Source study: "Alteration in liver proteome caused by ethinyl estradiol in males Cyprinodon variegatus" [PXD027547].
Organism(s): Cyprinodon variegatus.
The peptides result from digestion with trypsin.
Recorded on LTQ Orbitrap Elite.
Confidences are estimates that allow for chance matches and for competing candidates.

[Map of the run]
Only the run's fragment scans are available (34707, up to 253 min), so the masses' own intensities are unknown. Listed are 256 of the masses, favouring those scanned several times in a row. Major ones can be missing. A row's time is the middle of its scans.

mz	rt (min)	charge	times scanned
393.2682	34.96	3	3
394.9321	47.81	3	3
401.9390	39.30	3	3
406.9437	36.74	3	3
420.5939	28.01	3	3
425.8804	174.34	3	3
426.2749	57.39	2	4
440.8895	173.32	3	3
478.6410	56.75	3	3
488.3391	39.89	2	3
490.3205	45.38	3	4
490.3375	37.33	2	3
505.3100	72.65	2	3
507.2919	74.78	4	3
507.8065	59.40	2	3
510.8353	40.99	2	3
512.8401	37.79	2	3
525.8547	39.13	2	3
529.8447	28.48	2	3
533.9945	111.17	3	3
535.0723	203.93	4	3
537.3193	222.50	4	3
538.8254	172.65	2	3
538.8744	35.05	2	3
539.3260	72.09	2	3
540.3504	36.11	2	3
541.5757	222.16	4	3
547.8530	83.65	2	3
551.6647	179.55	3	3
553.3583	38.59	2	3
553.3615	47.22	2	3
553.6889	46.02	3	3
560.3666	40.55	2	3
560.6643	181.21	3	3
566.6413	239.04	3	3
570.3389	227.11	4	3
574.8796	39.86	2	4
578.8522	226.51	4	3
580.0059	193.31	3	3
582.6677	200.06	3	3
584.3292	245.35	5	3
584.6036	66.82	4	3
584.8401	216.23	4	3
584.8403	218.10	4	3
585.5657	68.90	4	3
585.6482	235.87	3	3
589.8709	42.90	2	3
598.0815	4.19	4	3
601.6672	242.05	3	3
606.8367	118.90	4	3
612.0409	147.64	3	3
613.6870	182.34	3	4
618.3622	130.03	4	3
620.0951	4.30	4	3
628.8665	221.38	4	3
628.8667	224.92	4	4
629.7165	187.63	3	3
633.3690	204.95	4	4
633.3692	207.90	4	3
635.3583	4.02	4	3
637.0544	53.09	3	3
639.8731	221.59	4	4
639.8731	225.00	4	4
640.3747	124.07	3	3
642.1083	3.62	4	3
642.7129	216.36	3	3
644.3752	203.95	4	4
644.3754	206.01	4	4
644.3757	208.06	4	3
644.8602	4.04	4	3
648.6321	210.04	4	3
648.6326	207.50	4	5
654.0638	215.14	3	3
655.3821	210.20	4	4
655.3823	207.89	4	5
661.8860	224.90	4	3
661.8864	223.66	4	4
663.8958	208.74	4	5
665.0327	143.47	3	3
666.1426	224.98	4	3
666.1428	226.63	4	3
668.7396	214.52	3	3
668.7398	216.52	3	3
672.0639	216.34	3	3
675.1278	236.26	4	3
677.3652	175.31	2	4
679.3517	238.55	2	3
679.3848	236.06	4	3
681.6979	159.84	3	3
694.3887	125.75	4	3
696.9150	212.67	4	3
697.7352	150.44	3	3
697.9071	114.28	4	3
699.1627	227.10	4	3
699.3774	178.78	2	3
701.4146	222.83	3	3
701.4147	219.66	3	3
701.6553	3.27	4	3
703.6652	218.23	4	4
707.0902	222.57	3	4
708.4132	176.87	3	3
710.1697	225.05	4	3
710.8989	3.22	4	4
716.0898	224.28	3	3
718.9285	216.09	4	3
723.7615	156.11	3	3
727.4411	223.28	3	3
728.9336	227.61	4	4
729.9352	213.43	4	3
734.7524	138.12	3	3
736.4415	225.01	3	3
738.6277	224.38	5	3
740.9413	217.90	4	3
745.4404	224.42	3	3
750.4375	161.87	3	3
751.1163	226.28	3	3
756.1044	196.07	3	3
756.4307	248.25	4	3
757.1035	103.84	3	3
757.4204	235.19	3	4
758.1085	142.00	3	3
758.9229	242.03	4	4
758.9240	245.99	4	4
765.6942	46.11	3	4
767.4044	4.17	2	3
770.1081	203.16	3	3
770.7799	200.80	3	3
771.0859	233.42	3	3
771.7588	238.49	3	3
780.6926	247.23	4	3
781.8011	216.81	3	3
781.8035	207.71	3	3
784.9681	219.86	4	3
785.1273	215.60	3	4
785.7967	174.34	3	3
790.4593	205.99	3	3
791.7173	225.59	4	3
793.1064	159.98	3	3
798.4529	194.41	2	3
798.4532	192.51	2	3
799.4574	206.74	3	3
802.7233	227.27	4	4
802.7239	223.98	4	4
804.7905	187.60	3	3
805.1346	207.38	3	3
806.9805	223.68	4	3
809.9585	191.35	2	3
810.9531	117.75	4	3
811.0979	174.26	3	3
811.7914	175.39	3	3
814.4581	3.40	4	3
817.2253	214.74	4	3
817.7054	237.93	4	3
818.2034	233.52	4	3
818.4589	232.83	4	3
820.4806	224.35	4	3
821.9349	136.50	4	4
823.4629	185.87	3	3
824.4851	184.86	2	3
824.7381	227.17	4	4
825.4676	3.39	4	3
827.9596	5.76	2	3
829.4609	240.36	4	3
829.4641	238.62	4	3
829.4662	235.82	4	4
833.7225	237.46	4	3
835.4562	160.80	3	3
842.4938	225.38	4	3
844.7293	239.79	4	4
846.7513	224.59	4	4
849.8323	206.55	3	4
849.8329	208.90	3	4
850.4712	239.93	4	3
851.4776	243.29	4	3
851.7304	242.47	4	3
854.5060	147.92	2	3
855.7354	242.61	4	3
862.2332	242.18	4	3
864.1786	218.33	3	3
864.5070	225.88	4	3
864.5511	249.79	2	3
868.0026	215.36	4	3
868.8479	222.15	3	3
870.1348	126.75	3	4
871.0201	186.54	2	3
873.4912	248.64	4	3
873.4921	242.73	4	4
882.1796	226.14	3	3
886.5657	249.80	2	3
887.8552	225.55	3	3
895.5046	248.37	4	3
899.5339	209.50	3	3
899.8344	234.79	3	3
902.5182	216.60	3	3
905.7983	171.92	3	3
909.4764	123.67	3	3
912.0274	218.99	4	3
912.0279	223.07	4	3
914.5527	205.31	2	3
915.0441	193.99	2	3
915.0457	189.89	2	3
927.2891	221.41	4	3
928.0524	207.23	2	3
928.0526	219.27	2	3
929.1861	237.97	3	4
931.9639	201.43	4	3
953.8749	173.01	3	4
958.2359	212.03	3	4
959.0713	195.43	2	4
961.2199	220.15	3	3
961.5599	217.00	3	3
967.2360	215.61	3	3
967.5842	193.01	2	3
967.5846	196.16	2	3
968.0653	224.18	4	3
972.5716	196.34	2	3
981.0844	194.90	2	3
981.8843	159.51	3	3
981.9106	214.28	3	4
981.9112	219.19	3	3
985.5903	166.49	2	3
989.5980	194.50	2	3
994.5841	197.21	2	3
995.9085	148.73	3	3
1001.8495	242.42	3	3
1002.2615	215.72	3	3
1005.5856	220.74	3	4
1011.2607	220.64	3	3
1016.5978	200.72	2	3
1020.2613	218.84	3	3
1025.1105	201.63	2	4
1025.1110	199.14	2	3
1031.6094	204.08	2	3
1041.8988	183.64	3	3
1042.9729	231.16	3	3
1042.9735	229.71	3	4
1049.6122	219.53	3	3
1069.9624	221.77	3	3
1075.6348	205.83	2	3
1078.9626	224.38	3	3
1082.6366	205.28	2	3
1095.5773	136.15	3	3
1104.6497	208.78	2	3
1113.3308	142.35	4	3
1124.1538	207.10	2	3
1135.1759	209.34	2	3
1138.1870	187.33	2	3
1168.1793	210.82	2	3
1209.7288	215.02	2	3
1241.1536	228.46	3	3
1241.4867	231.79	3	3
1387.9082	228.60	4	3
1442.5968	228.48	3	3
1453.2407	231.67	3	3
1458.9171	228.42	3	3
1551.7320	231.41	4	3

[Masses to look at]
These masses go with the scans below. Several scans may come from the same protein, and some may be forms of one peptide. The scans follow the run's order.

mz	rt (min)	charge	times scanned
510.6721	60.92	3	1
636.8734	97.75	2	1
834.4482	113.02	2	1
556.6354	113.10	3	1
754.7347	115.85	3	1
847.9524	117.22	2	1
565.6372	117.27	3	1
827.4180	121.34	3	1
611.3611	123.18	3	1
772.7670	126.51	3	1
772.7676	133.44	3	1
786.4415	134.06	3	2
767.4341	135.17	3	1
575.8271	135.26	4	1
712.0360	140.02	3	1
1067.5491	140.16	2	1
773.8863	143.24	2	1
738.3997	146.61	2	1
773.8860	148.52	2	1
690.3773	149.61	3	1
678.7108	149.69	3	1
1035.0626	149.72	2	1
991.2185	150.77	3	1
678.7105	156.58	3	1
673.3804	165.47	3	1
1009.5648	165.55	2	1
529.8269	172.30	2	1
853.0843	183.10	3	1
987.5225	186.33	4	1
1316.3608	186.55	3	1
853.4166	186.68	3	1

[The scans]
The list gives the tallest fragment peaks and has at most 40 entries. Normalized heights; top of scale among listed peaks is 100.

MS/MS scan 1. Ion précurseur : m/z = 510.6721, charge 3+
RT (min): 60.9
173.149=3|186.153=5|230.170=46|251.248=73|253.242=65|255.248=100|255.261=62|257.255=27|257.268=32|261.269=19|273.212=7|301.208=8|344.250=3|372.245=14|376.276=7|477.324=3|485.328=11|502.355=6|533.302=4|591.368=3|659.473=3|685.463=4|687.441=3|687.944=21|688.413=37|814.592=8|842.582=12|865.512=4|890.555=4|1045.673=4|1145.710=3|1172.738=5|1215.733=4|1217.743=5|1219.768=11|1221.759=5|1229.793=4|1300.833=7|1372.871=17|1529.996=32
Top hit: [TMT6plex]-AALK[TMT6plex]PNTK[TMT6plex]
Confidence in the match: 99%
From: Cystathionine gamma-lyase (A0A3Q2CUV2)
Fragment annotation: 376.276 [y1], 477.324 [y2], 591.368 [y3], 688.413 [y4], 1045.673 [y5], 1229.793 [y7], 301.208 [b1], 372.245 [b2], 485.328 [b3], 842.582 [b4], 273.212 [a1], 344.250 [a2], 814.592 [a4], 1529.996 [p], 230.170 [cleaved tag]

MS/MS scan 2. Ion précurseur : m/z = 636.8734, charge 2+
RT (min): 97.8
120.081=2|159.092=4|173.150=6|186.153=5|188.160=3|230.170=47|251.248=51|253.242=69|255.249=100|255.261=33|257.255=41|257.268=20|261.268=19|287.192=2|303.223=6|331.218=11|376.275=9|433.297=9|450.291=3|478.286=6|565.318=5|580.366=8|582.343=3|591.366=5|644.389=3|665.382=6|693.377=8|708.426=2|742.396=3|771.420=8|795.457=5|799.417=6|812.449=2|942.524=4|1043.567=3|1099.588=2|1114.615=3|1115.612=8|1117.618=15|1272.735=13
Top hit: [TMT6plex]-TFSQFGK[TMT6plex]
Confidence in the match: 90%
From: Heterogeneous nuclear ribonucleoprotein R (A0A3Q2D9Q3)
Fragment annotation: 376.275 [y1], 433.297 [y2], 580.366 [y3], 708.426 [y4], 795.457 [y5], 942.524 [y6], 331.218 [b1], 478.286 [b2], 565.318 [b3], 693.377 [b4], 303.223 [a1], 450.291 [a2], 665.382 [a4], 1272.735 [p], 120.081 [immonium F], 230.170 [cleaved tag]

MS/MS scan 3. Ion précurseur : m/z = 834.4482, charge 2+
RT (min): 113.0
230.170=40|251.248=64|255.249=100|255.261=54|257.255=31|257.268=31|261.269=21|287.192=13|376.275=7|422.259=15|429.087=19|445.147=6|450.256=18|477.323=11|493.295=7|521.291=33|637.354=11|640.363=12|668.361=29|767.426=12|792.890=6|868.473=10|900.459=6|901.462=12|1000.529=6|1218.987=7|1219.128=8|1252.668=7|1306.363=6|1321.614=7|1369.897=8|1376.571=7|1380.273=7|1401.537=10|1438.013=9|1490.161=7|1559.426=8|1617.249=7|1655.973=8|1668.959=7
Top hit: [TMT6plex]-GYAFVTYC[Carbamidomethyl]TK[TMT6plex]
Confidence in the match: 99%
From: a variant or close relative of Heterogeneous nuclear ribonucleoprotein R (A0A3Q2D9Q3)
Fragment annotation: 376.275 [y1], 477.323 [y2], 637.354 [y3], 901.462 [y5], 1000.529 [y6], 287.192 [b1], 450.256 [b2], 521.291 [b3], 668.361 [b4], 767.426 [b5], 868.473 [b6], 422.259 [a2], 493.295 [a3], 640.363 [a4], 230.170 [cleaved tag]

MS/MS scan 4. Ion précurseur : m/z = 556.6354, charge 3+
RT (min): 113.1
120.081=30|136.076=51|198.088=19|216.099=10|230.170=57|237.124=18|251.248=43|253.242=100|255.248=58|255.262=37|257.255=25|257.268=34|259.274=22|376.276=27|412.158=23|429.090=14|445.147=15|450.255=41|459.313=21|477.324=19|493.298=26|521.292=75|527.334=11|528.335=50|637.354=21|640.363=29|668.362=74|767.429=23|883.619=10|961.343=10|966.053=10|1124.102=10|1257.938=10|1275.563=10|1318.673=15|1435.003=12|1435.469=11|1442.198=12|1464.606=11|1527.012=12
The same neutral mass as scan 3, in a different charge state and at about the same time. Shared peaks include scan 3's b2, b3, b4, b5, y1, y2 and y3.
Top hit: [TMT6plex]-GYAFVTYC[Carbamidomethyl]TK[TMT6plex]
Confidence in the match: 99%
From: a variant or close relative of Heterogeneous nuclear ribonucleoprotein R (A0A3Q2D9Q3)
Fragment annotation: 376.276 [y1], 477.324 [y2], 637.354 [y3], 450.255 [b2], 521.292 [b3], 668.362 [b4], 767.429 [b5], 459.313 [y2-H2O], 493.298 [a3], 640.363 [a4], 120.081 [immonium F], 136.076 [immonium Y], 230.170 [cleaved tag]

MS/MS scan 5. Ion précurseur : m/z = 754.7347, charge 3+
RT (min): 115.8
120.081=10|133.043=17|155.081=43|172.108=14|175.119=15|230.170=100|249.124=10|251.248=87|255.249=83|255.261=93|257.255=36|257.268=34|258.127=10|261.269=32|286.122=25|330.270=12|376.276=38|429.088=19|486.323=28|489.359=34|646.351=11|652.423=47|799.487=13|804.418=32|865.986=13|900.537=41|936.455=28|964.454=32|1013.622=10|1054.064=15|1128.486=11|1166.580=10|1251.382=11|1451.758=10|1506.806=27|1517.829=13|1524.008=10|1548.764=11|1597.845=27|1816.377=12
Top hit: K[TMT6plex]QC[Carbamidomethyl]TGC[Carbamidomethyl]PGMITFYIK[TMT6plex]
Confidence in the match: 95%
From: Cystathionine gamma-lyase (A0A3Q2CUV2)
Fragment annotation: 376.276 [y1], 489.359 [y2], 652.423 [y3], 799.487 [y4], 900.537 [y5], 1013.622 [y6], 486.323 [b2], 646.351 [b3], 804.418 [b5], 964.454 [b6], 330.270 [a1], 936.455 [a6], 286.122 [internal PGM], 120.081 [immonium F], 133.043 [immonium C(cam)], 230.170 [cleaved tag]

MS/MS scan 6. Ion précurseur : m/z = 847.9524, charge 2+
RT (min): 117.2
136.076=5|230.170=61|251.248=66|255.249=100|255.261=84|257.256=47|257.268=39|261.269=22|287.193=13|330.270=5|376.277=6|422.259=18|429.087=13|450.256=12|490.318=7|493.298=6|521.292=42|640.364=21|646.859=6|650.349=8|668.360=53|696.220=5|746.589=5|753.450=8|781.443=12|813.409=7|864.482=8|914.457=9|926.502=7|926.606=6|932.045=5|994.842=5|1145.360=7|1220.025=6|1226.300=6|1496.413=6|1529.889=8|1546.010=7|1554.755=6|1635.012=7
Top hit: [TMT6plex]-GYAFITYC[Carbamidomethyl]NK[TMT6plex]
Confidence in the match: 99%
From: Heterogeneous nuclear ribonucleoprotein R (A0A3Q2D9Q3)
Fragment annotation: 376.277 [y1], 490.318 [y2], 650.349 [y3], 813.409 [y4], 914.457 [y5], 287.193 [b1], 450.256 [b2], 521.292 [b3], 668.360 [b4], 781.443 [b5], 864.482 [b6-H2O], 422.259 [a2], 493.298 [a3], 640.364 [a4], 753.450 [a5], 136.076 [immonium Y], 230.170 [cleaved tag]

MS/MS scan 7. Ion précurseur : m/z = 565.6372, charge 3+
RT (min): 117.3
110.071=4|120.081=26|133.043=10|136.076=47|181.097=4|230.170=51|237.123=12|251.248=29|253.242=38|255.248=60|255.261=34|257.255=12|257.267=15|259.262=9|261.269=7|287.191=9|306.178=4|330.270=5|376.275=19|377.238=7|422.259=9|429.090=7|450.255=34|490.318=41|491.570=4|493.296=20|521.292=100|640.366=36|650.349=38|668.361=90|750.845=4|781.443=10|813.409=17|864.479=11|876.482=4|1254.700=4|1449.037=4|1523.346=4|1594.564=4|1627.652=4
The same neutral mass as scan 6, at another charge and at about the same time. The peaks in common include that scan's b2, b3, b4, b5, y1, y2, y3 and y4.
Top hit: [TMT6plex]-GYAFITYC[Carbamidomethyl]NK[TMT6plex]
Confidence in the match: 99%
From: Heterogeneous nuclear ribonucleoprotein R (A0A3Q2D9Q3)
Fragment annotation: 376.275 [y1], 490.318 [y2], 650.349 [y3], 813.409 [y4], 287.191 [b1], 450.255 [b2], 521.292 [b3], 668.361 [b4], 781.443 [b5], 864.479 [b6-H2O], 422.259 [a2], 493.296 [a3], 640.366 [a4], 120.081 [immonium F], 133.043 [immonium C(cam)], 136.076 [immonium Y], 230.170 [cleaved tag]

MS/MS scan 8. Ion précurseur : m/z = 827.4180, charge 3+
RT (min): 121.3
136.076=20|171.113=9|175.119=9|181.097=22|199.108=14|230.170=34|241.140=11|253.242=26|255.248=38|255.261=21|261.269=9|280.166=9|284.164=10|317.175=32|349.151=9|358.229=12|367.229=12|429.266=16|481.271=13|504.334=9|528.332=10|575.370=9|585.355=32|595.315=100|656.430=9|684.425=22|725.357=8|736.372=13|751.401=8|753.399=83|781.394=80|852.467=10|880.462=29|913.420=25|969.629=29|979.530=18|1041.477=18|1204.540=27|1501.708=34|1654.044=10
Top hit: [TMT6plex]-HNNWVVPTVYQGMYNATTR
Confidence in the match: 99%
From: Aldo-keto reductase family 7, member A3 (aflatoxin aldehyde reductase) (A0A3Q2GI98)
Fragment annotation: 175.119 [y1], 725.357 [y6], 913.420 [y8], 1041.477 [y9], 1204.540 [y10], 1501.708 [y13], 367.229 [b1], 481.271 [b2], 241.140 [b2++], 595.315 [b3], 781.394 [b4], 880.462 [b5], 979.530 [b6], 753.399 [a4], 852.467 [a5], 171.113 [internal PT-CO], 181.097 [internal PT-H2O], 199.108 [internal PT], 349.151 [internal YQG], 136.076 [immonium Y], 230.170 [cleaved tag]
Probable co-eluting peptide: [TMT6plex]-QAVGVPLALAQK[TMT6plex] (2+), giving 429.266 [b2], 504.334 [y2], 528.332 [b3], 575.370 [y3], 585.355 [b4], 684.425 [b5], 969.629 [y7]

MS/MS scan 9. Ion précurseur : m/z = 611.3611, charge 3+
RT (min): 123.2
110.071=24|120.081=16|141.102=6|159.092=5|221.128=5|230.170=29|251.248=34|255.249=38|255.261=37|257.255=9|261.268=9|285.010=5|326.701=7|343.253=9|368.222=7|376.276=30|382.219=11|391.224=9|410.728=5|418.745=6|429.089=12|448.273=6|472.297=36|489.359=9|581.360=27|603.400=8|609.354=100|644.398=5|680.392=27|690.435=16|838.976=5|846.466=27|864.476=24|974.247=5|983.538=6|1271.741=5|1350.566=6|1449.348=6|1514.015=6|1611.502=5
Top hit: [TMT6plex]-LEHATTFLSNLK[TMT6plex]
Confidence in the match: 99%
From: Cystathionine gamma-lyase (A0A3Q2CUV2)
Fragment annotation: 376.276 [y1], 489.359 [y2], 603.400 [y3], 690.435 [y4], 343.253 [b1], 472.297 [b2], 609.354 [b3], 680.392 [b4], 391.224 [b5++], 382.219 [b5-H2O++], 864.476 [b6-H2O], 581.360 [a3], 110.071 [immonium H], 120.081 [immonium F], 230.170 [cleaved tag]

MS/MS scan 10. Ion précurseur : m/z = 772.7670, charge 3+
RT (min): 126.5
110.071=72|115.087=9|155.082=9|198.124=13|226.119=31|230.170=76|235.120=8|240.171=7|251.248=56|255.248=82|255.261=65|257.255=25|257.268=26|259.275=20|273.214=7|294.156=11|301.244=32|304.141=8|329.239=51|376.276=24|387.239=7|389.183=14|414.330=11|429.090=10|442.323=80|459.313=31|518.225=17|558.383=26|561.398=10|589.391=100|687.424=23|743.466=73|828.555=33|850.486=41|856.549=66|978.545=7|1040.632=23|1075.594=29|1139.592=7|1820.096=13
Top hit: [TMT6plex]-VIFPGLPSHPQYEVM[Oxidation]K[TMT6plex]
Confidence in the match: 99%
From: Cystathionine gamma-lyase (A0A3Q2CUV2)
Fragment annotation: 376.276 [y1], 1139.592 [y7], 329.239 [b1], 442.323 [b2], 589.391 [b3], 743.466 [b5], 856.549 [b6], 1040.632 [b8], 459.313 [y2-CH4SO], 558.383 [y3-CH4SO], 687.424 [y4-CH4SO], 850.486 [y5-CH4SO], 978.545 [y6-CH4SO], 1075.594 [y7-CH4SO], 301.244 [a1], 414.330 [a2], 561.398 [a3], 828.555 [a6], 155.082 [internal PG], 198.124 [internal PQ-CO], 226.119 [internal PQ], 235.120 [internal HP], 389.183 [internal PQY], 518.225 [internal PQYE], 110.071 [immonium H], 230.170 [cleaved tag]

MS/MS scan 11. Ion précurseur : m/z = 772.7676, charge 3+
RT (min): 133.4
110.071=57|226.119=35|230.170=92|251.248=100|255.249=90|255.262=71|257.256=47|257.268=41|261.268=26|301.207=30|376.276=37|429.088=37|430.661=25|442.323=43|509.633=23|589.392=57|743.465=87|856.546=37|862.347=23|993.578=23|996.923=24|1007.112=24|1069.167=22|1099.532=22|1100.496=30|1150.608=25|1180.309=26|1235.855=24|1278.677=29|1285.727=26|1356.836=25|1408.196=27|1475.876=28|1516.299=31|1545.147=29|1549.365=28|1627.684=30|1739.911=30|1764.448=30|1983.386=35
The same precursor as scan 10, but 7 min later. Shared peaks include scan 10's b2, b3, b5, b6 and y1.
Top hit: [TMT6plex]-VIFPGLPSHPQYEVM[Oxidation]K[TMT6plex]
Confidence in the match: 90%
From: Cystathionine gamma-lyase (A0A3Q2CUV2)
Fragment annotation: 376.276 [y1], 442.323 [b2], 589.392 [b3], 743.465 [b5], 856.546 [b6], 110.071 [immonium H], 230.170 [cleaved tag]

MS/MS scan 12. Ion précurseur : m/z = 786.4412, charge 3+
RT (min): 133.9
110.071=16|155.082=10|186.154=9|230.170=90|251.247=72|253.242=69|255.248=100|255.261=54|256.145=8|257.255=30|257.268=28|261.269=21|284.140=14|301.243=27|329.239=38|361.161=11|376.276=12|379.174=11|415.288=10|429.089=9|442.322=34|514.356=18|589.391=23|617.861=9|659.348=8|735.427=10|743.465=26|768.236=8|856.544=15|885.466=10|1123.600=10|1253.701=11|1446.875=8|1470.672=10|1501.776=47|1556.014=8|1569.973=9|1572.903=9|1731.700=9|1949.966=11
Against scan 11, this peptide measures about 41.02 Da heavier. Shared peaks include scan 11's b2, b3, b5, b6 and y1.
Top hit: [TMT6plex]-VIFPGLPSH[Carbamidomethyl]PQYEVMK[TMT6plex]
Confidence in the match: 90%
From: Cystathionine gamma-lyase (A0A3Q2CUV2)
Fragment annotation: 376.276 [y1], 735.427 [y4], 1123.600 [y7], 659.348 [y8++], 1501.776 [y10], 329.239 [b1], 442.322 [b2], 589.391 [b3], 743.465 [b5], 856.544 [b6], 617.861 [b9++], 301.243 [a1], 361.161 [internal PSH[Carbamidomethyl]-H2O], 379.174 [internal PSH[Carbamidomethyl]], 110.071 [immonium H], 230.170 [cleaved tag]

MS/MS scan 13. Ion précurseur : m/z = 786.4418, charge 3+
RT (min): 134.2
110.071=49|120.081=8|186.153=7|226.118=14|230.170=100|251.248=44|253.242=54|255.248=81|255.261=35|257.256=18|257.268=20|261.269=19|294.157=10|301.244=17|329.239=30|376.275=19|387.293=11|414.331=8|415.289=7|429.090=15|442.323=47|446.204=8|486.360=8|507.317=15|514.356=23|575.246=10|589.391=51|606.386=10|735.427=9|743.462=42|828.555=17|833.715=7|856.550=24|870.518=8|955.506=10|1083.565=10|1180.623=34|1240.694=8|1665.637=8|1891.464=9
Top hit: [TMT6plex]-VIFPGLPSHPQYE[Carbamidomethyl]VMK[TMT6plex]
Confidence in the match: 45%
From: Cystathionine gamma-lyase (A0A3Q2CUV2), if the peptide is right
Fragment annotation: 376.275 [y1], 507.317 [y2], 606.386 [y3], 955.506 [y5], 1083.565 [y6], 1180.623 [y7], 329.239 [b1], 442.323 [b2], 589.391 [b3], 743.462 [b5], 856.550 [b6], 301.244 [a1], 414.331 [a2], 828.555 [a6], 226.118 [internal PQ], 575.246 [internal PQYE[Carbamidomethyl]], 110.071 [immonium H], 120.081 [immonium F], 230.170 [cleaved tag]

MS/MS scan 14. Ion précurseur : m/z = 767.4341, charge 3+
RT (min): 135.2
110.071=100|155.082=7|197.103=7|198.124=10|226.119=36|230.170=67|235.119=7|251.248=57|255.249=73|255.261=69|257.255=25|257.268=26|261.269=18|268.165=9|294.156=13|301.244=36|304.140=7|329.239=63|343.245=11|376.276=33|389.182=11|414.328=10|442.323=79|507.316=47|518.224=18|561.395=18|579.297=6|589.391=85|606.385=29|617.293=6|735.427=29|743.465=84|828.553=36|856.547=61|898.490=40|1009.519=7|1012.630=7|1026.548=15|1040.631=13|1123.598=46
Compared with scan 12, this peptide measures about 57.02 Da lighter. Shared peaks include scan 12's b1, b2, b3, b5, b6, y1, y4 and y7.
Top hit: [TMT6plex]-VIFPGLPSHPQYEVMK[TMT6plex]
Confidence in the match: 99%
From: Cystathionine gamma-lyase (A0A3Q2CUV2)
Fragment annotation: 376.276 [y1], 507.316 [y2], 606.385 [y3], 735.427 [y4], 898.490 [y5], 1026.548 [y6], 1123.598 [y7], 329.239 [b1], 442.323 [b2], 589.391 [b3], 743.465 [b5], 856.547 [b6], 1040.631 [b8], 1009.519 [y6-NH3], 301.244 [a1], 414.328 [a2], 561.395 [a3], 828.553 [a6], 155.082 [internal PG], 198.124 [internal PQ-CO], 226.119 [internal PQ], 235.119 [internal HP], 268.165 [internal PGL], 389.182 [internal PQY], 518.224 [internal PQYE], 617.293 [internal PQYEV], 110.071 [immonium H], 230.170 [cleaved tag]

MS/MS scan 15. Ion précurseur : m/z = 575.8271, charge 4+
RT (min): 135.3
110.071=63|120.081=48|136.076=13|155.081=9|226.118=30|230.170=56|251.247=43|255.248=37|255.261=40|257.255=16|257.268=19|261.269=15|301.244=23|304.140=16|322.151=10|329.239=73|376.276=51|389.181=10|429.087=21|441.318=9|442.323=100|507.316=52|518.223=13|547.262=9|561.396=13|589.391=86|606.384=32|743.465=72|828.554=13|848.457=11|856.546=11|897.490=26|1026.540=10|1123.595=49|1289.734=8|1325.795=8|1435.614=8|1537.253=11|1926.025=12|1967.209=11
Same neutral mass as scan 14, in a different charge state and at about the same time. Recurring here: scan 14's b3, b5, b6, y1, y2, y3, y6 and y7.
Top hit: [TMT6plex]-VIFPGLPSHPQYEVMK[TMT6plex]
Confidence in the match: 99%
From: Cystathionine gamma-lyase (A0A3Q2CUV2)
Fragment annotation: 376.276 [y1], 507.316 [y2], 606.384 [y3], 1026.540 [y6], 1123.595 [y7], 329.239 [b1], 442.323 [b2], 589.391 [b3], 743.465 [b5], 856.546 [b6], 897.490 [b14++], 301.244 [a1], 561.396 [a3], 828.554 [a6], 155.081 [internal PG], 226.118 [internal PQ], 304.140 [internal PSH-H2O], 322.151 [internal PSH], 389.181 [internal PQY], 518.223 [internal PQYE], 547.262 [internal PSHPQ], 110.071 [immonium H], 120.081 [immonium F], 136.076 [immonium Y], 230.170 [cleaved tag]

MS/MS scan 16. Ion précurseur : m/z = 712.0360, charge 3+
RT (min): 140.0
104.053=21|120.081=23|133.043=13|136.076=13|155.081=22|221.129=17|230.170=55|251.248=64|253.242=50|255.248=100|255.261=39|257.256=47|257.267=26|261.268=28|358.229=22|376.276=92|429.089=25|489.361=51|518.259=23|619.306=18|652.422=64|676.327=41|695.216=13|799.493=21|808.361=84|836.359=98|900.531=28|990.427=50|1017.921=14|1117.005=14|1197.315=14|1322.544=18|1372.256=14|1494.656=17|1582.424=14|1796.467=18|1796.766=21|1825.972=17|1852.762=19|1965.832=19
Against scan 5, this peptide measures about 128.10 Da lighter. The peaks in common include scan 5's y1, y2, y3, y4 and y5. Moved by the same mass: that scan's b2 to 358.229 (b1 here), b3 to 518.259 (b2 here), b5 to 676.327 (b4 here), b6 to 836.359 (b5 here).
Top hit: [TMT6plex]-QC[Carbamidomethyl]TGC[Carbamidomethyl]PGMITFYIK[TMT6plex]
Confidence in the match: 99%
From: Cystathionine gamma-lyase (A0A3Q2CUV2)
Fragment annotation: 376.276 [y1], 489.361 [y2], 652.422 [y3], 799.493 [y4], 900.531 [y5], 358.229 [b1], 518.259 [b2], 619.306 [b3], 676.327 [b4], 836.359 [b5], 990.427 [b7], 808.361 [a5], 155.081 [internal PG], 104.053 [immonium M], 120.081 [immonium F], 133.043 [immonium C(cam)], 136.076 [immonium Y], 230.170 [cleaved tag]

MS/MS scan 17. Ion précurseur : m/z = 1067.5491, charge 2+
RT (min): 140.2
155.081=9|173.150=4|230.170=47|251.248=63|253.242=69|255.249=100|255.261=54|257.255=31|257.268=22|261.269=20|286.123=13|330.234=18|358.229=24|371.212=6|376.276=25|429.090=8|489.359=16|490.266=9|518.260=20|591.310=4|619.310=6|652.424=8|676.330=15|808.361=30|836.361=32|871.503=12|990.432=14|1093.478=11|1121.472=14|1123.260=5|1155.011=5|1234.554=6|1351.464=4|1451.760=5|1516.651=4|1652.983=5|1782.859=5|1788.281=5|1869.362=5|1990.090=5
Same neutral mass as scan 16, at another charge and at about the same time. Shared peaks include that scan's b2, b3, b4, b5, b7, y1, y2 and y3.
Top hit: [TMT6plex]-QC[Carbamidomethyl]TGC[Carbamidomethyl]PGMITFYIK[TMT6plex]
Confidence in the match: 99%
From: Cystathionine gamma-lyase (A0A3Q2CUV2)
Fragment annotation: 376.276 [y1], 489.359 [y2], 652.424 [y3], 358.229 [b1], 518.260 [b2], 619.310 [b3], 676.330 [b4], 836.361 [b5], 990.432 [b7], 1121.472 [b8], 1234.554 [b9], 330.234 [a1], 490.266 [a2], 591.310 [a3], 808.361 [a5], 1093.478 [a8], 286.123 [internal PGM], 230.170 [cleaved tag]

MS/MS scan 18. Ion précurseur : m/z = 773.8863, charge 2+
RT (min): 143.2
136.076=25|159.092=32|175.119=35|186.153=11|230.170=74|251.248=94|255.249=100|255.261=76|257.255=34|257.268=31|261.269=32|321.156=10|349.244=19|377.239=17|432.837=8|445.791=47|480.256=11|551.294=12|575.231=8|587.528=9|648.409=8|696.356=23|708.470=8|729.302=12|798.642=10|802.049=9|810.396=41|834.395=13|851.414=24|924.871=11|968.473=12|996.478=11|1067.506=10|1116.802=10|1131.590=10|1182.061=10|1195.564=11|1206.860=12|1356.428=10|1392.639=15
Top hit: [TMT6plex]-FFGN[Deamidated]NWAAAYR
Confidence in the match: 98%
From: Aldo-keto reductase family 7, member A3 (aflatoxin aldehyde reductase) (A0A3Q2GI98)
Fragment annotation: 175.119 [y1], 480.256 [y4], 551.294 [y5], 851.414 [y7], 377.239 [b1], 696.356 [b4], 810.396 [b5], 996.478 [b6], 1067.506 [b7], 321.156 [y2-NH3], 834.395 [y7-NH3], 349.244 [a1], 136.076 [immonium Y], 159.092 [immonium W], 230.170 [cleaved tag]

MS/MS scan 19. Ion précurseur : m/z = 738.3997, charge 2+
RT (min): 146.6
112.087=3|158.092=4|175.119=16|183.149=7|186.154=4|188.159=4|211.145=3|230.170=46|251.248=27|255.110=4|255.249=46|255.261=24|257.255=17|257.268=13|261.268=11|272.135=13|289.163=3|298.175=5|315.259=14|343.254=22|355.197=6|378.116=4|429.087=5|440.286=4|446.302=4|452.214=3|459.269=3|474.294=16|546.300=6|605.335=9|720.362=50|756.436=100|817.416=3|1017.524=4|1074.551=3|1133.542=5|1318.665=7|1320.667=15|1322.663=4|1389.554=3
Top hit: [TMT6plex]-LMMDPLSGLNR
Confidence in the match: 99%
From: a variant or close relative of Heterogeneous nuclear ribonucleoprotein R (A0A3Q2D9Q3)
Fragment annotation: 175.119 [y1], 289.163 [y2], 459.269 [y4], 546.300 [y5], 756.436 [y7], 1133.542 [y10], 343.254 [b1], 474.294 [b2], 605.335 [b3], 720.362 [b4], 817.416 [b5], 1017.524 [b7], 1074.551 [b8], 158.092 [y1-NH3], 272.135 [y2-NH3], 315.259 [a1], 446.302 [a2], 183.149 [internal PL-CO], 211.145 [internal PL], 298.175 [internal PLS], 355.197 [internal PLSG], 378.116 [internal MMD], 112.087 [immonium R-NH3], 230.170 [cleaved tag]

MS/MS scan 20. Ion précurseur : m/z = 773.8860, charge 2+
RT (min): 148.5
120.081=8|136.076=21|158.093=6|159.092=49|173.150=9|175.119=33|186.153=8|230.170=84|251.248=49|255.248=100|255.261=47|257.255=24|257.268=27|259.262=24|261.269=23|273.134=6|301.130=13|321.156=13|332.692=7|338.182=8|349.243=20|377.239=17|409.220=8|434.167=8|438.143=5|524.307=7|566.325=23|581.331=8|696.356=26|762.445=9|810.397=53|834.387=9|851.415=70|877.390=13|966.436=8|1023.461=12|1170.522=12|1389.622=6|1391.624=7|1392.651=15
Same precursor as scan 18, but 5 min later. Shared peaks include scan 18's b1, b4, b5, y1 and y7.
Top hit: [TMT6plex]-FFGN[Deamidated]NWAAAYR
Confidence in the match: 99%
From: Aldo-keto reductase family 7, member A3 (aflatoxin aldehyde reductase) (A0A3Q2GI98)
Fragment annotation: 175.119 [y1], 338.182 [y2], 409.220 [y3], 851.415 [y7], 966.436 [y8], 1023.461 [y9], 1170.522 [y10], 377.239 [b1], 524.307 [b2], 581.331 [b3], 696.356 [b4], 810.397 [b5], 158.093 [y1-NH3], 321.156 [y2-NH3], 834.387 [y7-NH3], 349.243 [a1], 273.134 [internal NW-CO], 301.130 [internal NW], 434.167 [internal FGN[Deamidated]N], 120.081 [immonium F], 136.076 [immonium Y], 159.092 [immonium W], 230.170 [cleaved tag]

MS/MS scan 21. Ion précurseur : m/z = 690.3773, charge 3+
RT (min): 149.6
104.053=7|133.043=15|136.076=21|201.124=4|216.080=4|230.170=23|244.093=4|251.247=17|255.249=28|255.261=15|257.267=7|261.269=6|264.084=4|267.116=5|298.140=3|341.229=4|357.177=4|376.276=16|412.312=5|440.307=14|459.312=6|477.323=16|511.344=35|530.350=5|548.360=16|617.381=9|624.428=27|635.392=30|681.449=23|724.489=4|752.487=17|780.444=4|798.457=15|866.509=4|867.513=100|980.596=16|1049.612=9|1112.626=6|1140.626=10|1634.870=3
Top hit: [TMT6plex]-PLALGADIC[Carbamidomethyl]MYSATK[TMT6plex]
Confidence in the match: 99%
From: Cystathionine gamma-lyase (A0A3Q2CUV2)
Fragment annotation: 376.276 [y1], 477.323 [y2], 548.360 [y3], 635.392 [y4], 798.457 [y5], 440.307 [b2], 511.344 [b3], 624.428 [b4], 681.449 [b5], 752.487 [b6], 867.513 [b7], 980.596 [b8], 1140.626 [b9], 459.312 [y2-H2O], 530.350 [y3-H2O], 617.381 [y4-H2O], 780.444 [y5-H2O], 412.312 [a2], 724.489 [a6], 1112.626 [a9], 244.093 [internal GAD], 357.177 [internal LGAD], 104.053 [immonium M], 133.043 [immonium C(cam)], 136.076 [immonium Y], 230.170 [cleaved tag]

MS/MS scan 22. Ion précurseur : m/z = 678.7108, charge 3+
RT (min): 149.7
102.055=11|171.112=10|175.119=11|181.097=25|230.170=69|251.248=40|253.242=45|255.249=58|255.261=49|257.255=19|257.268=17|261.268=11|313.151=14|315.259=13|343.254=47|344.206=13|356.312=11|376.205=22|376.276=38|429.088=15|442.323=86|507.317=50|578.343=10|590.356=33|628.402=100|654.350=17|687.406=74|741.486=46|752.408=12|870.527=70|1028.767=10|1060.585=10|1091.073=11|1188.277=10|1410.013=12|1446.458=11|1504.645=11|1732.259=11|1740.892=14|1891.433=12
Top hit: [TMT6plex]-LVWLETPTNPM[Oxidation]MK[TMT6plex]
Confidence in the match: 98%
From: Cystathionine gamma-lyase (A0A3Q2CUV2)
Fragment annotation: 376.276 [y1], 507.317 [y2], 654.350 [y3], 376.205 [y4++], 343.254 [b1], 442.323 [b2], 628.402 [b3], 741.486 [b4], 870.527 [b5], 590.356 [y3-CH4SO], 687.406 [y4-CH4SO], 344.206 [y4-CH4SO++], 315.259 [a1], 313.151 [internal PTN], 102.055 [immonium E], 230.170 [cleaved tag]

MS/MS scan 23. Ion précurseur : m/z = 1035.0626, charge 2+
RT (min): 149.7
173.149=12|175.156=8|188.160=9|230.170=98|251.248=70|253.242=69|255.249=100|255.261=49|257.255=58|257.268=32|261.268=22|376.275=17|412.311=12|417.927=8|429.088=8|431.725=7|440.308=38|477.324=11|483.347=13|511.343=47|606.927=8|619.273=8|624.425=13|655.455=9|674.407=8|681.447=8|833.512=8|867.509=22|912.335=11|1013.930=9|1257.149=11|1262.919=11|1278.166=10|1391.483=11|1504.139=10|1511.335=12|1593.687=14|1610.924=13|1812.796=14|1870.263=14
The same neutral mass as scan 21, at another charge and at about the same time. The peaks in common include that scan's b2, b3, b4, b5, b7, y1 and y2.
Top hit: [TMT6plex]-PLALGADIC[Carbamidomethyl]MYSATK[TMT6plex]
Confidence in the match: 99%
From: Cystathionine gamma-lyase (A0A3Q2CUV2)
Fragment annotation: 376.275 [y1], 477.324 [y2], 440.308 [b2], 511.343 [b3], 624.425 [b4], 681.447 [b5], 867.509 [b7], 412.311 [a2], 483.347 [a3], 230.170 [cleaved tag]

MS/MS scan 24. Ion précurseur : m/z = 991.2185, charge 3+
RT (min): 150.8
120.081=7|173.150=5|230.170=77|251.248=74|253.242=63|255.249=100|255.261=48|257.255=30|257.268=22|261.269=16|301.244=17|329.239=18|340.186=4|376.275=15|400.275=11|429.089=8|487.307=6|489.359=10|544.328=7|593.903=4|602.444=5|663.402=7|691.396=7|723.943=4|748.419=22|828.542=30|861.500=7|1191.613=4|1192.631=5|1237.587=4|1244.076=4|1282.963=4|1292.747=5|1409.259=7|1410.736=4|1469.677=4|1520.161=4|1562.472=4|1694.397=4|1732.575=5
Top hit: [TMT6plex]-VASGFGLETTFADC[Carbamidomethyl]TK[TMT6plex]PELLK[TMT6plex]
Confidence in the match: 99%
From: Cystathionine gamma-lyase (A0A3Q2CUV2)
Fragment annotation: 376.275 [y1], 489.359 [y2], 602.444 [y3], 828.542 [y5], 723.943 [y8++], 329.239 [b1], 400.275 [b2], 487.307 [b3], 544.328 [b4], 691.396 [b5], 748.419 [b6], 861.500 [b7], 1192.631 [b10], 1410.736 [b12], 301.244 [a1], 663.402 [a5], 340.186 [internal PEL], 120.081 [immonium F], 230.170 [cleaved tag]

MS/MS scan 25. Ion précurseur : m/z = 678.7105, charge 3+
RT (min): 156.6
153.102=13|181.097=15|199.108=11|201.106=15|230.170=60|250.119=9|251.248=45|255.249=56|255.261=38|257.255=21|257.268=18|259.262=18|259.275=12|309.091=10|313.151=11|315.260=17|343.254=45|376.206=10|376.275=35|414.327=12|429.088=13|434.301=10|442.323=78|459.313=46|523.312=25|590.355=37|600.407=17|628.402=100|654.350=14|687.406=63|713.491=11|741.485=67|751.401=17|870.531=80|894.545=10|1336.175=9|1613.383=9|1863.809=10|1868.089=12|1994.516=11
Same precursor as scan 22, but 7 min later. A modification may sit on another residue here, which would move the fragments between the two sites. Recurring here: that scan's b1, b2, b3, b4, b5, y1, y3 and y4++.
Top hit: [TMT6plex]-LVWLETPTNPMM[Oxidation]K[TMT6plex]
Confidence in the match: 95%
From: Cystathionine gamma-lyase (A0A3Q2CUV2)
Fragment annotation: 376.275 [y1], 523.312 [y2], 654.350 [y3], 751.401 [y4], 376.206 [y4++], 343.254 [b1], 442.323 [b2], 628.402 [b3], 741.485 [b4], 870.531 [b5], 459.313 [y2-CH4SO], 590.355 [y3-CH4SO], 687.406 [y4-CH4SO], 315.260 [a1], 414.327 [a2], 600.407 [a3], 713.491 [a4], 181.097 [internal TP-H2O], 199.108 [internal TP], 313.151 [internal PTN], 230.170 [cleaved tag]

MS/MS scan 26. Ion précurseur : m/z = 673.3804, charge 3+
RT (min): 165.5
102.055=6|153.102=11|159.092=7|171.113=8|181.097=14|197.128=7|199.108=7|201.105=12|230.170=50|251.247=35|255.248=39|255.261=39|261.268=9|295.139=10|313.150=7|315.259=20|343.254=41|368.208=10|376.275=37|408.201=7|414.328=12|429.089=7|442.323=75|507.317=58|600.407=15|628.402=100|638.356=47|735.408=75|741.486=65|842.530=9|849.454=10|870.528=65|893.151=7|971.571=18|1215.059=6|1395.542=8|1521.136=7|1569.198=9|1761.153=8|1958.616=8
Compared with scan 25, this peptide measures about 15.99 Da lighter. Shared peaks include that scan's b1, b2, b3, b4, b5 and y1. Moved by the same mass, divided by the ion's charge: scan 25's y2 to 507.317, y3 to 638.356, y4 to 735.408, y4++ to 368.208.
Top hit: [TMT6plex]-LVWLETPTNPMMK[TMT6plex]
Confidence in the match: 99%
From: Cystathionine gamma-lyase (A0A3Q2CUV2)
Fragment annotation: 376.275 [y1], 507.317 [y2], 638.356 [y3], 735.408 [y4], 368.208 [y4++], 849.454 [y5], 343.254 [b1], 442.323 [b2], 628.402 [b3], 741.486 [b4], 870.528 [b5], 971.571 [b6], 315.259 [a1], 414.328 [a2], 600.407 [a3], 842.530 [a5], 171.113 [internal TP-CO], 181.097 [internal TP-H2O], 199.108 [internal TP], 295.139 [internal PTN-H2O], 313.150 [internal PTN], 102.055 [immonium E], 159.092 [immonium W], 230.170 [cleaved tag]

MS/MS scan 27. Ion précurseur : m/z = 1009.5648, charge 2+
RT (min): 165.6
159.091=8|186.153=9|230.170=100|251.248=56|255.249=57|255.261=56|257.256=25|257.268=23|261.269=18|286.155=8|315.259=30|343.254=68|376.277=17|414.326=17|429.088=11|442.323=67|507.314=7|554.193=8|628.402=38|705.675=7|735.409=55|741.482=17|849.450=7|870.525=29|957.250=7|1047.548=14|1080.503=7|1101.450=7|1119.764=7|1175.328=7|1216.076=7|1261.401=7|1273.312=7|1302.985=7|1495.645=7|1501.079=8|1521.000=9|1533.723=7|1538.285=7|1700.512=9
Same neutral mass as scan 26, in a different charge state and at about the same time. Recurring here: scan 26's b2, b3, b4, b5, y1, y2, y4 and y5.
Top hit: [TMT6plex]-LVWLETPTNPMMK[TMT6plex]
Confidence in the match: 99%
From: Cystathionine gamma-lyase (A0A3Q2CUV2)
Fragment annotation: 376.277 [y1], 507.314 [y2], 735.409 [y4], 849.450 [y5], 1047.548 [y7], 343.254 [b1], 442.323 [b2], 628.402 [b3], 741.482 [b4], 870.525 [b5], 315.259 [a1], 414.326 [a2], 286.155 [internal VW], 159.091 [immonium W], 230.170 [cleaved tag]

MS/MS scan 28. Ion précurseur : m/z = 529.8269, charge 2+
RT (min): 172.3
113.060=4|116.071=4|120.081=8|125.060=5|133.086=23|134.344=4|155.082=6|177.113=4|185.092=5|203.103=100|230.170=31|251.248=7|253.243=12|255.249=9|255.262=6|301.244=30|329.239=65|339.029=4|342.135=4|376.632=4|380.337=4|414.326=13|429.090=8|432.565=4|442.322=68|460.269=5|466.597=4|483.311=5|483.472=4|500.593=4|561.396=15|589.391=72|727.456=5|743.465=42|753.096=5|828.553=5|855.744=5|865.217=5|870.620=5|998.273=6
Against scan 15, this peptide measures about 1241.64 Da lighter. The peaks in common include scan 15's b1, b2, b3 and b5.
Top hit: [TMT6plex]-VIFPGLPS
Confidence in the match: 95%
From: Cystathionine gamma-lyase (A0A3Q2CUV2)
Fragment annotation: 203.103 [y2], 329.239 [b1], 442.322 [b2], 589.391 [b3], 743.465 [b5], 185.092 [y2-H2O], 301.244 [a1], 414.326 [a2], 561.396 [a3], 155.082 [internal PG], 120.081 [immonium F], 230.170 [cleaved tag]

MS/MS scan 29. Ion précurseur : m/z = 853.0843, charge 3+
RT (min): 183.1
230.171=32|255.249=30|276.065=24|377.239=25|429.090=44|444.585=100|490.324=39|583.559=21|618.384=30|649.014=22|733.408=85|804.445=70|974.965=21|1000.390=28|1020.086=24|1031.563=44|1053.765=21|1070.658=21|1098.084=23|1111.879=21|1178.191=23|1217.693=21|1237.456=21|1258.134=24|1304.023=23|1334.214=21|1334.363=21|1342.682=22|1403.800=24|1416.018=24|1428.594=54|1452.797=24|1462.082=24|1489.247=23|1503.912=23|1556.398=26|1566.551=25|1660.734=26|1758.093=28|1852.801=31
Top hit: [TMT6plex]-FLQNAIGGVPSPFDC[Carbamidomethyl]YLC[Carbamidomethyl]NR
Confidence in the match: 90%
From: Cystathionine gamma-lyase (A0A3Q2CUV2)
Fragment annotation: 1000.390 [y7], 1428.594 [y11], 377.239 [b1], 490.324 [b2], 618.384 [b3], 230.171 [cleaved tag]

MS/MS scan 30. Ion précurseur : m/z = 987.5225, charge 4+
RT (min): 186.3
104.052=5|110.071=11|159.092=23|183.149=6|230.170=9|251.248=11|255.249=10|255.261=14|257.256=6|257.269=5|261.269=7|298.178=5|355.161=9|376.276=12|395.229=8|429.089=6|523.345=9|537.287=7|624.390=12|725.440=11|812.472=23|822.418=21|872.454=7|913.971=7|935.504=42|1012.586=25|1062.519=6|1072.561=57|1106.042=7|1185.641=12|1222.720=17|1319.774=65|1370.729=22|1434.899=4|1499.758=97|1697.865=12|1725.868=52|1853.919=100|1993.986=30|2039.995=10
Top hit: [TMT6plex]-SFATDAIHIGQEPEQWTSMAVVPPISLSTTFK[TMT6plex]
Confidence in the match: 99%
From: Cystathionine gamma-lyase (A0A3Q2CUV2)
Fragment annotation: 376.276 [y1], 523.345 [y2], 624.390 [y3], 725.440 [y4], 812.472 [y5], 1012.586 [y7], 1222.720 [y9], 1319.774 [y10], 822.418 [b6], 935.504 [b7], 1072.561 [b8], 1185.641 [b9], 1370.729 [b11], 1499.758 [b12], 1725.868 [b14], 1853.919 [b15], 2039.995 [b16], 1697.865 [y29-H2O++], 1062.519 [b17-NH3++], 1106.042 [b18-NH3++], 298.178 [internal PIS], 355.161 [internal QEP], 395.229 [internal PPIS], 104.052 [immonium M], 110.071 [immonium H], 159.092 [immonium W], 230.170 [cleaved tag]

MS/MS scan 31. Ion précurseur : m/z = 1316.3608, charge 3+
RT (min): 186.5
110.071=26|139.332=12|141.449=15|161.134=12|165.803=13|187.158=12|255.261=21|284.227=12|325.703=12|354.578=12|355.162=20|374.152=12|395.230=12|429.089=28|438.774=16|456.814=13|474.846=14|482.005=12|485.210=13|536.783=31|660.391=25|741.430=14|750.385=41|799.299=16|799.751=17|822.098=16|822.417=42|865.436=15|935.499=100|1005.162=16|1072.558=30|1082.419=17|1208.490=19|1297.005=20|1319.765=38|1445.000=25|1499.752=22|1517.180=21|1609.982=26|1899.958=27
The same neutral mass as scan 30, in a different charge state and at about the same time. Recurring here: that scan's b6, b7, b8, b12 and y10.
Top hit: [TMT6plex]-SFATDAIHIGQEPEQWTSMAVVPPISLSTTFK[TMT6plex]
Confidence in the match: 60%
From: Cystathionine gamma-lyase (A0A3Q2CUV2), if the peptide is right
Fragment annotation: 1319.765 [y10], 660.391 [y10++], 822.417 [b6], 935.499 [b7], 1072.558 [b8], 536.783 [b8++], 1499.752 [b12], 750.385 [b12++], 355.162 [internal QEP], 395.230 [internal PPIS], 110.071 [immonium H]

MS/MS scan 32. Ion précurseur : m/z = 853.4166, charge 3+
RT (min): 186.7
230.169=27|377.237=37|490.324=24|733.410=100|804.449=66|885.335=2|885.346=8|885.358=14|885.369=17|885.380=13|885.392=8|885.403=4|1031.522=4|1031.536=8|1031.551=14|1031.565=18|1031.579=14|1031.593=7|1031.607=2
Top hit: [TMT6plex]-FLQN[Deamidated]AIGGVPSPFDC[Carbamidomethyl]YLC[Carbamidomethyl]NR
Confidence in the match: 85%
Also possible: [TMT6plex]-FLQ[Deamidated]NAIGGVPSPFDC[Carbamidomethyl]YLC[Carbamidomethyl]NR 5%
Localization is not certain.
From: Cystathionine gamma-lyase (A0A3Q2CUV2)
Fragment annotation (best match): 885.369 [y6], 377.237 [b1], 490.324 [b2], 733.410 [b4], 804.449 [b5], 1031.579 [b8], 230.169 [cleaved tag]

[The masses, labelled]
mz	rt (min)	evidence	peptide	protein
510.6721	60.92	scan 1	[TMT6plex]-AALK[TMT6plex]PNTK[TMT6plex]	Cystathionine gamma-lyase (A0A3Q2CUV2)
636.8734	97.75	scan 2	[TMT6plex]-TFSQFGK[TMT6plex]	Heterogeneous nuclear ribonucleoprotein R (A0A3Q2D9Q3)
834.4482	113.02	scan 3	[TMT6plex]-GYAFVTYC[Carbamidomethyl]TK[TMT6plex]	a variant or close relative of Heterogeneous nuclear ribonucleoprotein R (A0A3Q2D9Q3)
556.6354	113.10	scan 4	[TMT6plex]-GYAFVTYC[Carbamidomethyl]TK[TMT6plex]	a variant or close relative of Heterogeneous nuclear ribonucleoprotein R (A0A3Q2D9Q3)
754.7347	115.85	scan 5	K[TMT6plex]QC[Carbamidomethyl]TGC[Carbamidomethyl]PGMITFYIK[TMT6plex]	Cystathionine gamma-lyase (A0A3Q2CUV2)
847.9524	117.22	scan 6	[TMT6plex]-GYAFITYC[Carbamidomethyl]NK[TMT6plex]	Heterogeneous nuclear ribonucleoprotein R (A0A3Q2D9Q3)
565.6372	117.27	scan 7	[TMT6plex]-GYAFITYC[Carbamidomethyl]NK[TMT6plex]	Heterogeneous nuclear ribonucleoprotein R (A0A3Q2D9Q3)
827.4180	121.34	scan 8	[TMT6plex]-HNNWVVPTVYQGMYNATTR	Aldo-keto reductase family 7, member A3 (aflatoxin aldehyde reductase) (A0A3Q2GI98)
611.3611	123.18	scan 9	[TMT6plex]-LEHATTFLSNLK[TMT6plex]	Cystathionine gamma-lyase (A0A3Q2CUV2)
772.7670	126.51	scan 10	[TMT6plex]-VIFPGLPSHPQYEVM[Oxidation]K[TMT6plex]	Cystathionine gamma-lyase (A0A3Q2CUV2)
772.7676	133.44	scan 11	[TMT6plex]-VIFPGLPSHPQYEVM[Oxidation]K[TMT6plex]	Cystathionine gamma-lyase (A0A3Q2CUV2)
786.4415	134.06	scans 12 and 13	[TMT6plex]-VIFPGLPSH[Carbamidomethyl]PQYEVMK[TMT6plex]	Cystathionine gamma-lyase (A0A3Q2CUV2)
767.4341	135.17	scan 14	[TMT6plex]-VIFPGLPSHPQYEVMK[TMT6plex]	Cystathionine gamma-lyase (A0A3Q2CUV2)
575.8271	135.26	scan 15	[TMT6plex]-VIFPGLPSHPQYEVMK[TMT6plex]	Cystathionine gamma-lyase (A0A3Q2CUV2)
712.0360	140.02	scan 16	[TMT6plex]-QC[Carbamidomethyl]TGC[Carbamidomethyl]PGMITFYIK[TMT6plex]	Cystathionine gamma-lyase (A0A3Q2CUV2)
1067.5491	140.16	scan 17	[TMT6plex]-QC[Carbamidomethyl]TGC[Carbamidomethyl]PGMITFYIK[TMT6plex]	Cystathionine gamma-lyase (A0A3Q2CUV2)
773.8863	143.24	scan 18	[TMT6plex]-FFGN[Deamidated]NWAAAYR	Aldo-keto reductase family 7, member A3 (aflatoxin aldehyde reductase) (A0A3Q2GI98)
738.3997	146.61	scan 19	[TMT6plex]-LMMDPLSGLNR	a variant or close relative of Heterogeneous nuclear ribonucleoprotein R (A0A3Q2D9Q3)
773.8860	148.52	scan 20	[TMT6plex]-FFGN[Deamidated]NWAAAYR	Aldo-keto reductase family 7, member A3 (aflatoxin aldehyde reductase) (A0A3Q2GI98)
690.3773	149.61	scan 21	[TMT6plex]-PLALGADIC[Carbamidomethyl]MYSATK[TMT6plex]	Cystathionine gamma-lyase (A0A3Q2CUV2)
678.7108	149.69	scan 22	[TMT6plex]-LVWLETPTNPM[Oxidation]MK[TMT6plex]	Cystathionine gamma-lyase (A0A3Q2CUV2)
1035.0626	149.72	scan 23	[TMT6plex]-PLALGADIC[Carbamidomethyl]MYSATK[TMT6plex]	Cystathionine gamma-lyase (A0A3Q2CUV2)
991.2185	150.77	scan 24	[TMT6plex]-VASGFGLETTFADC[Carbamidomethyl]TK[TMT6plex]PELLK[TMT6plex]	Cystathionine gamma-lyase (A0A3Q2CUV2)
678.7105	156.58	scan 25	[TMT6plex]-LVWLETPTNPMM[Oxidation]K[TMT6plex]	Cystathionine gamma-lyase (A0A3Q2CUV2)
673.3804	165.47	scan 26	[TMT6plex]-LVWLETPTNPMMK[TMT6plex]	Cystathionine gamma-lyase (A0A3Q2CUV2)
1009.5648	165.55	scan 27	[TMT6plex]-LVWLETPTNPMMK[TMT6plex]	Cystathionine gamma-lyase (A0A3Q2CUV2)
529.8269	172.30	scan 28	[TMT6plex]-VIFPGLPS	Cystathionine gamma-lyase (A0A3Q2CUV2)
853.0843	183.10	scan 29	[TMT6plex]-FLQNAIGGVPSPFDC[Carbamidomethyl]YLC[Carbamidomethyl]NR	Cystathionine gamma-lyase (A0A3Q2CUV2)
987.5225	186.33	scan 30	[TMT6plex]-SFATDAIHIGQEPEQWTSMAVVPPISLSTTFK[TMT6plex]	Cystathionine gamma-lyase (A0A3Q2CUV2)
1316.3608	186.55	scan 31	[TMT6plex]-SFATDAIHIGQEPEQWTSMAVVPPISLSTTFK[TMT6plex] (uncertain)	Cystathionine gamma-lyase (A0A3Q2CUV2), if the peptide is right
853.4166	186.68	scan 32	[TMT6plex]-FLQN[Deamidated]AIGGVPSPFDC[Carbamidomethyl]YLC[Carbamidomethyl]NR (site uncertain)	Cystathionine gamma-lyase (A0A3Q2CUV2)

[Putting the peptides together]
- Scans 1, 5, 9, 10, 11, 12, 14, 15, 16, 17, 21, 22, 23, 24, 25, 26, 27, 28, 29, 30 and 32: 11 peptides of Cystathionine gamma-lyase (A0A3Q2CUV2). These scans cover residues 22-53, 129-170, 204-218, 244-263, 295-325 and 328-339 of its 408 residues. Scans 13 and 31 may belong here too.
- Scans 2, 3, 4, 6, 7 and 19: 4 peptides of Heterogeneous nuclear ribonucleoprotein R (A0A3Q2D9Q3) or of its close relatives.
- Scans 8, 18 and 20: 2 peptides of Aldo-keto reductase family 7, member A3 (aflatoxin aldehyde reductase) (A0A3Q2GI98). These scans cover residues 180-198 and 244-254 of its 352 residues.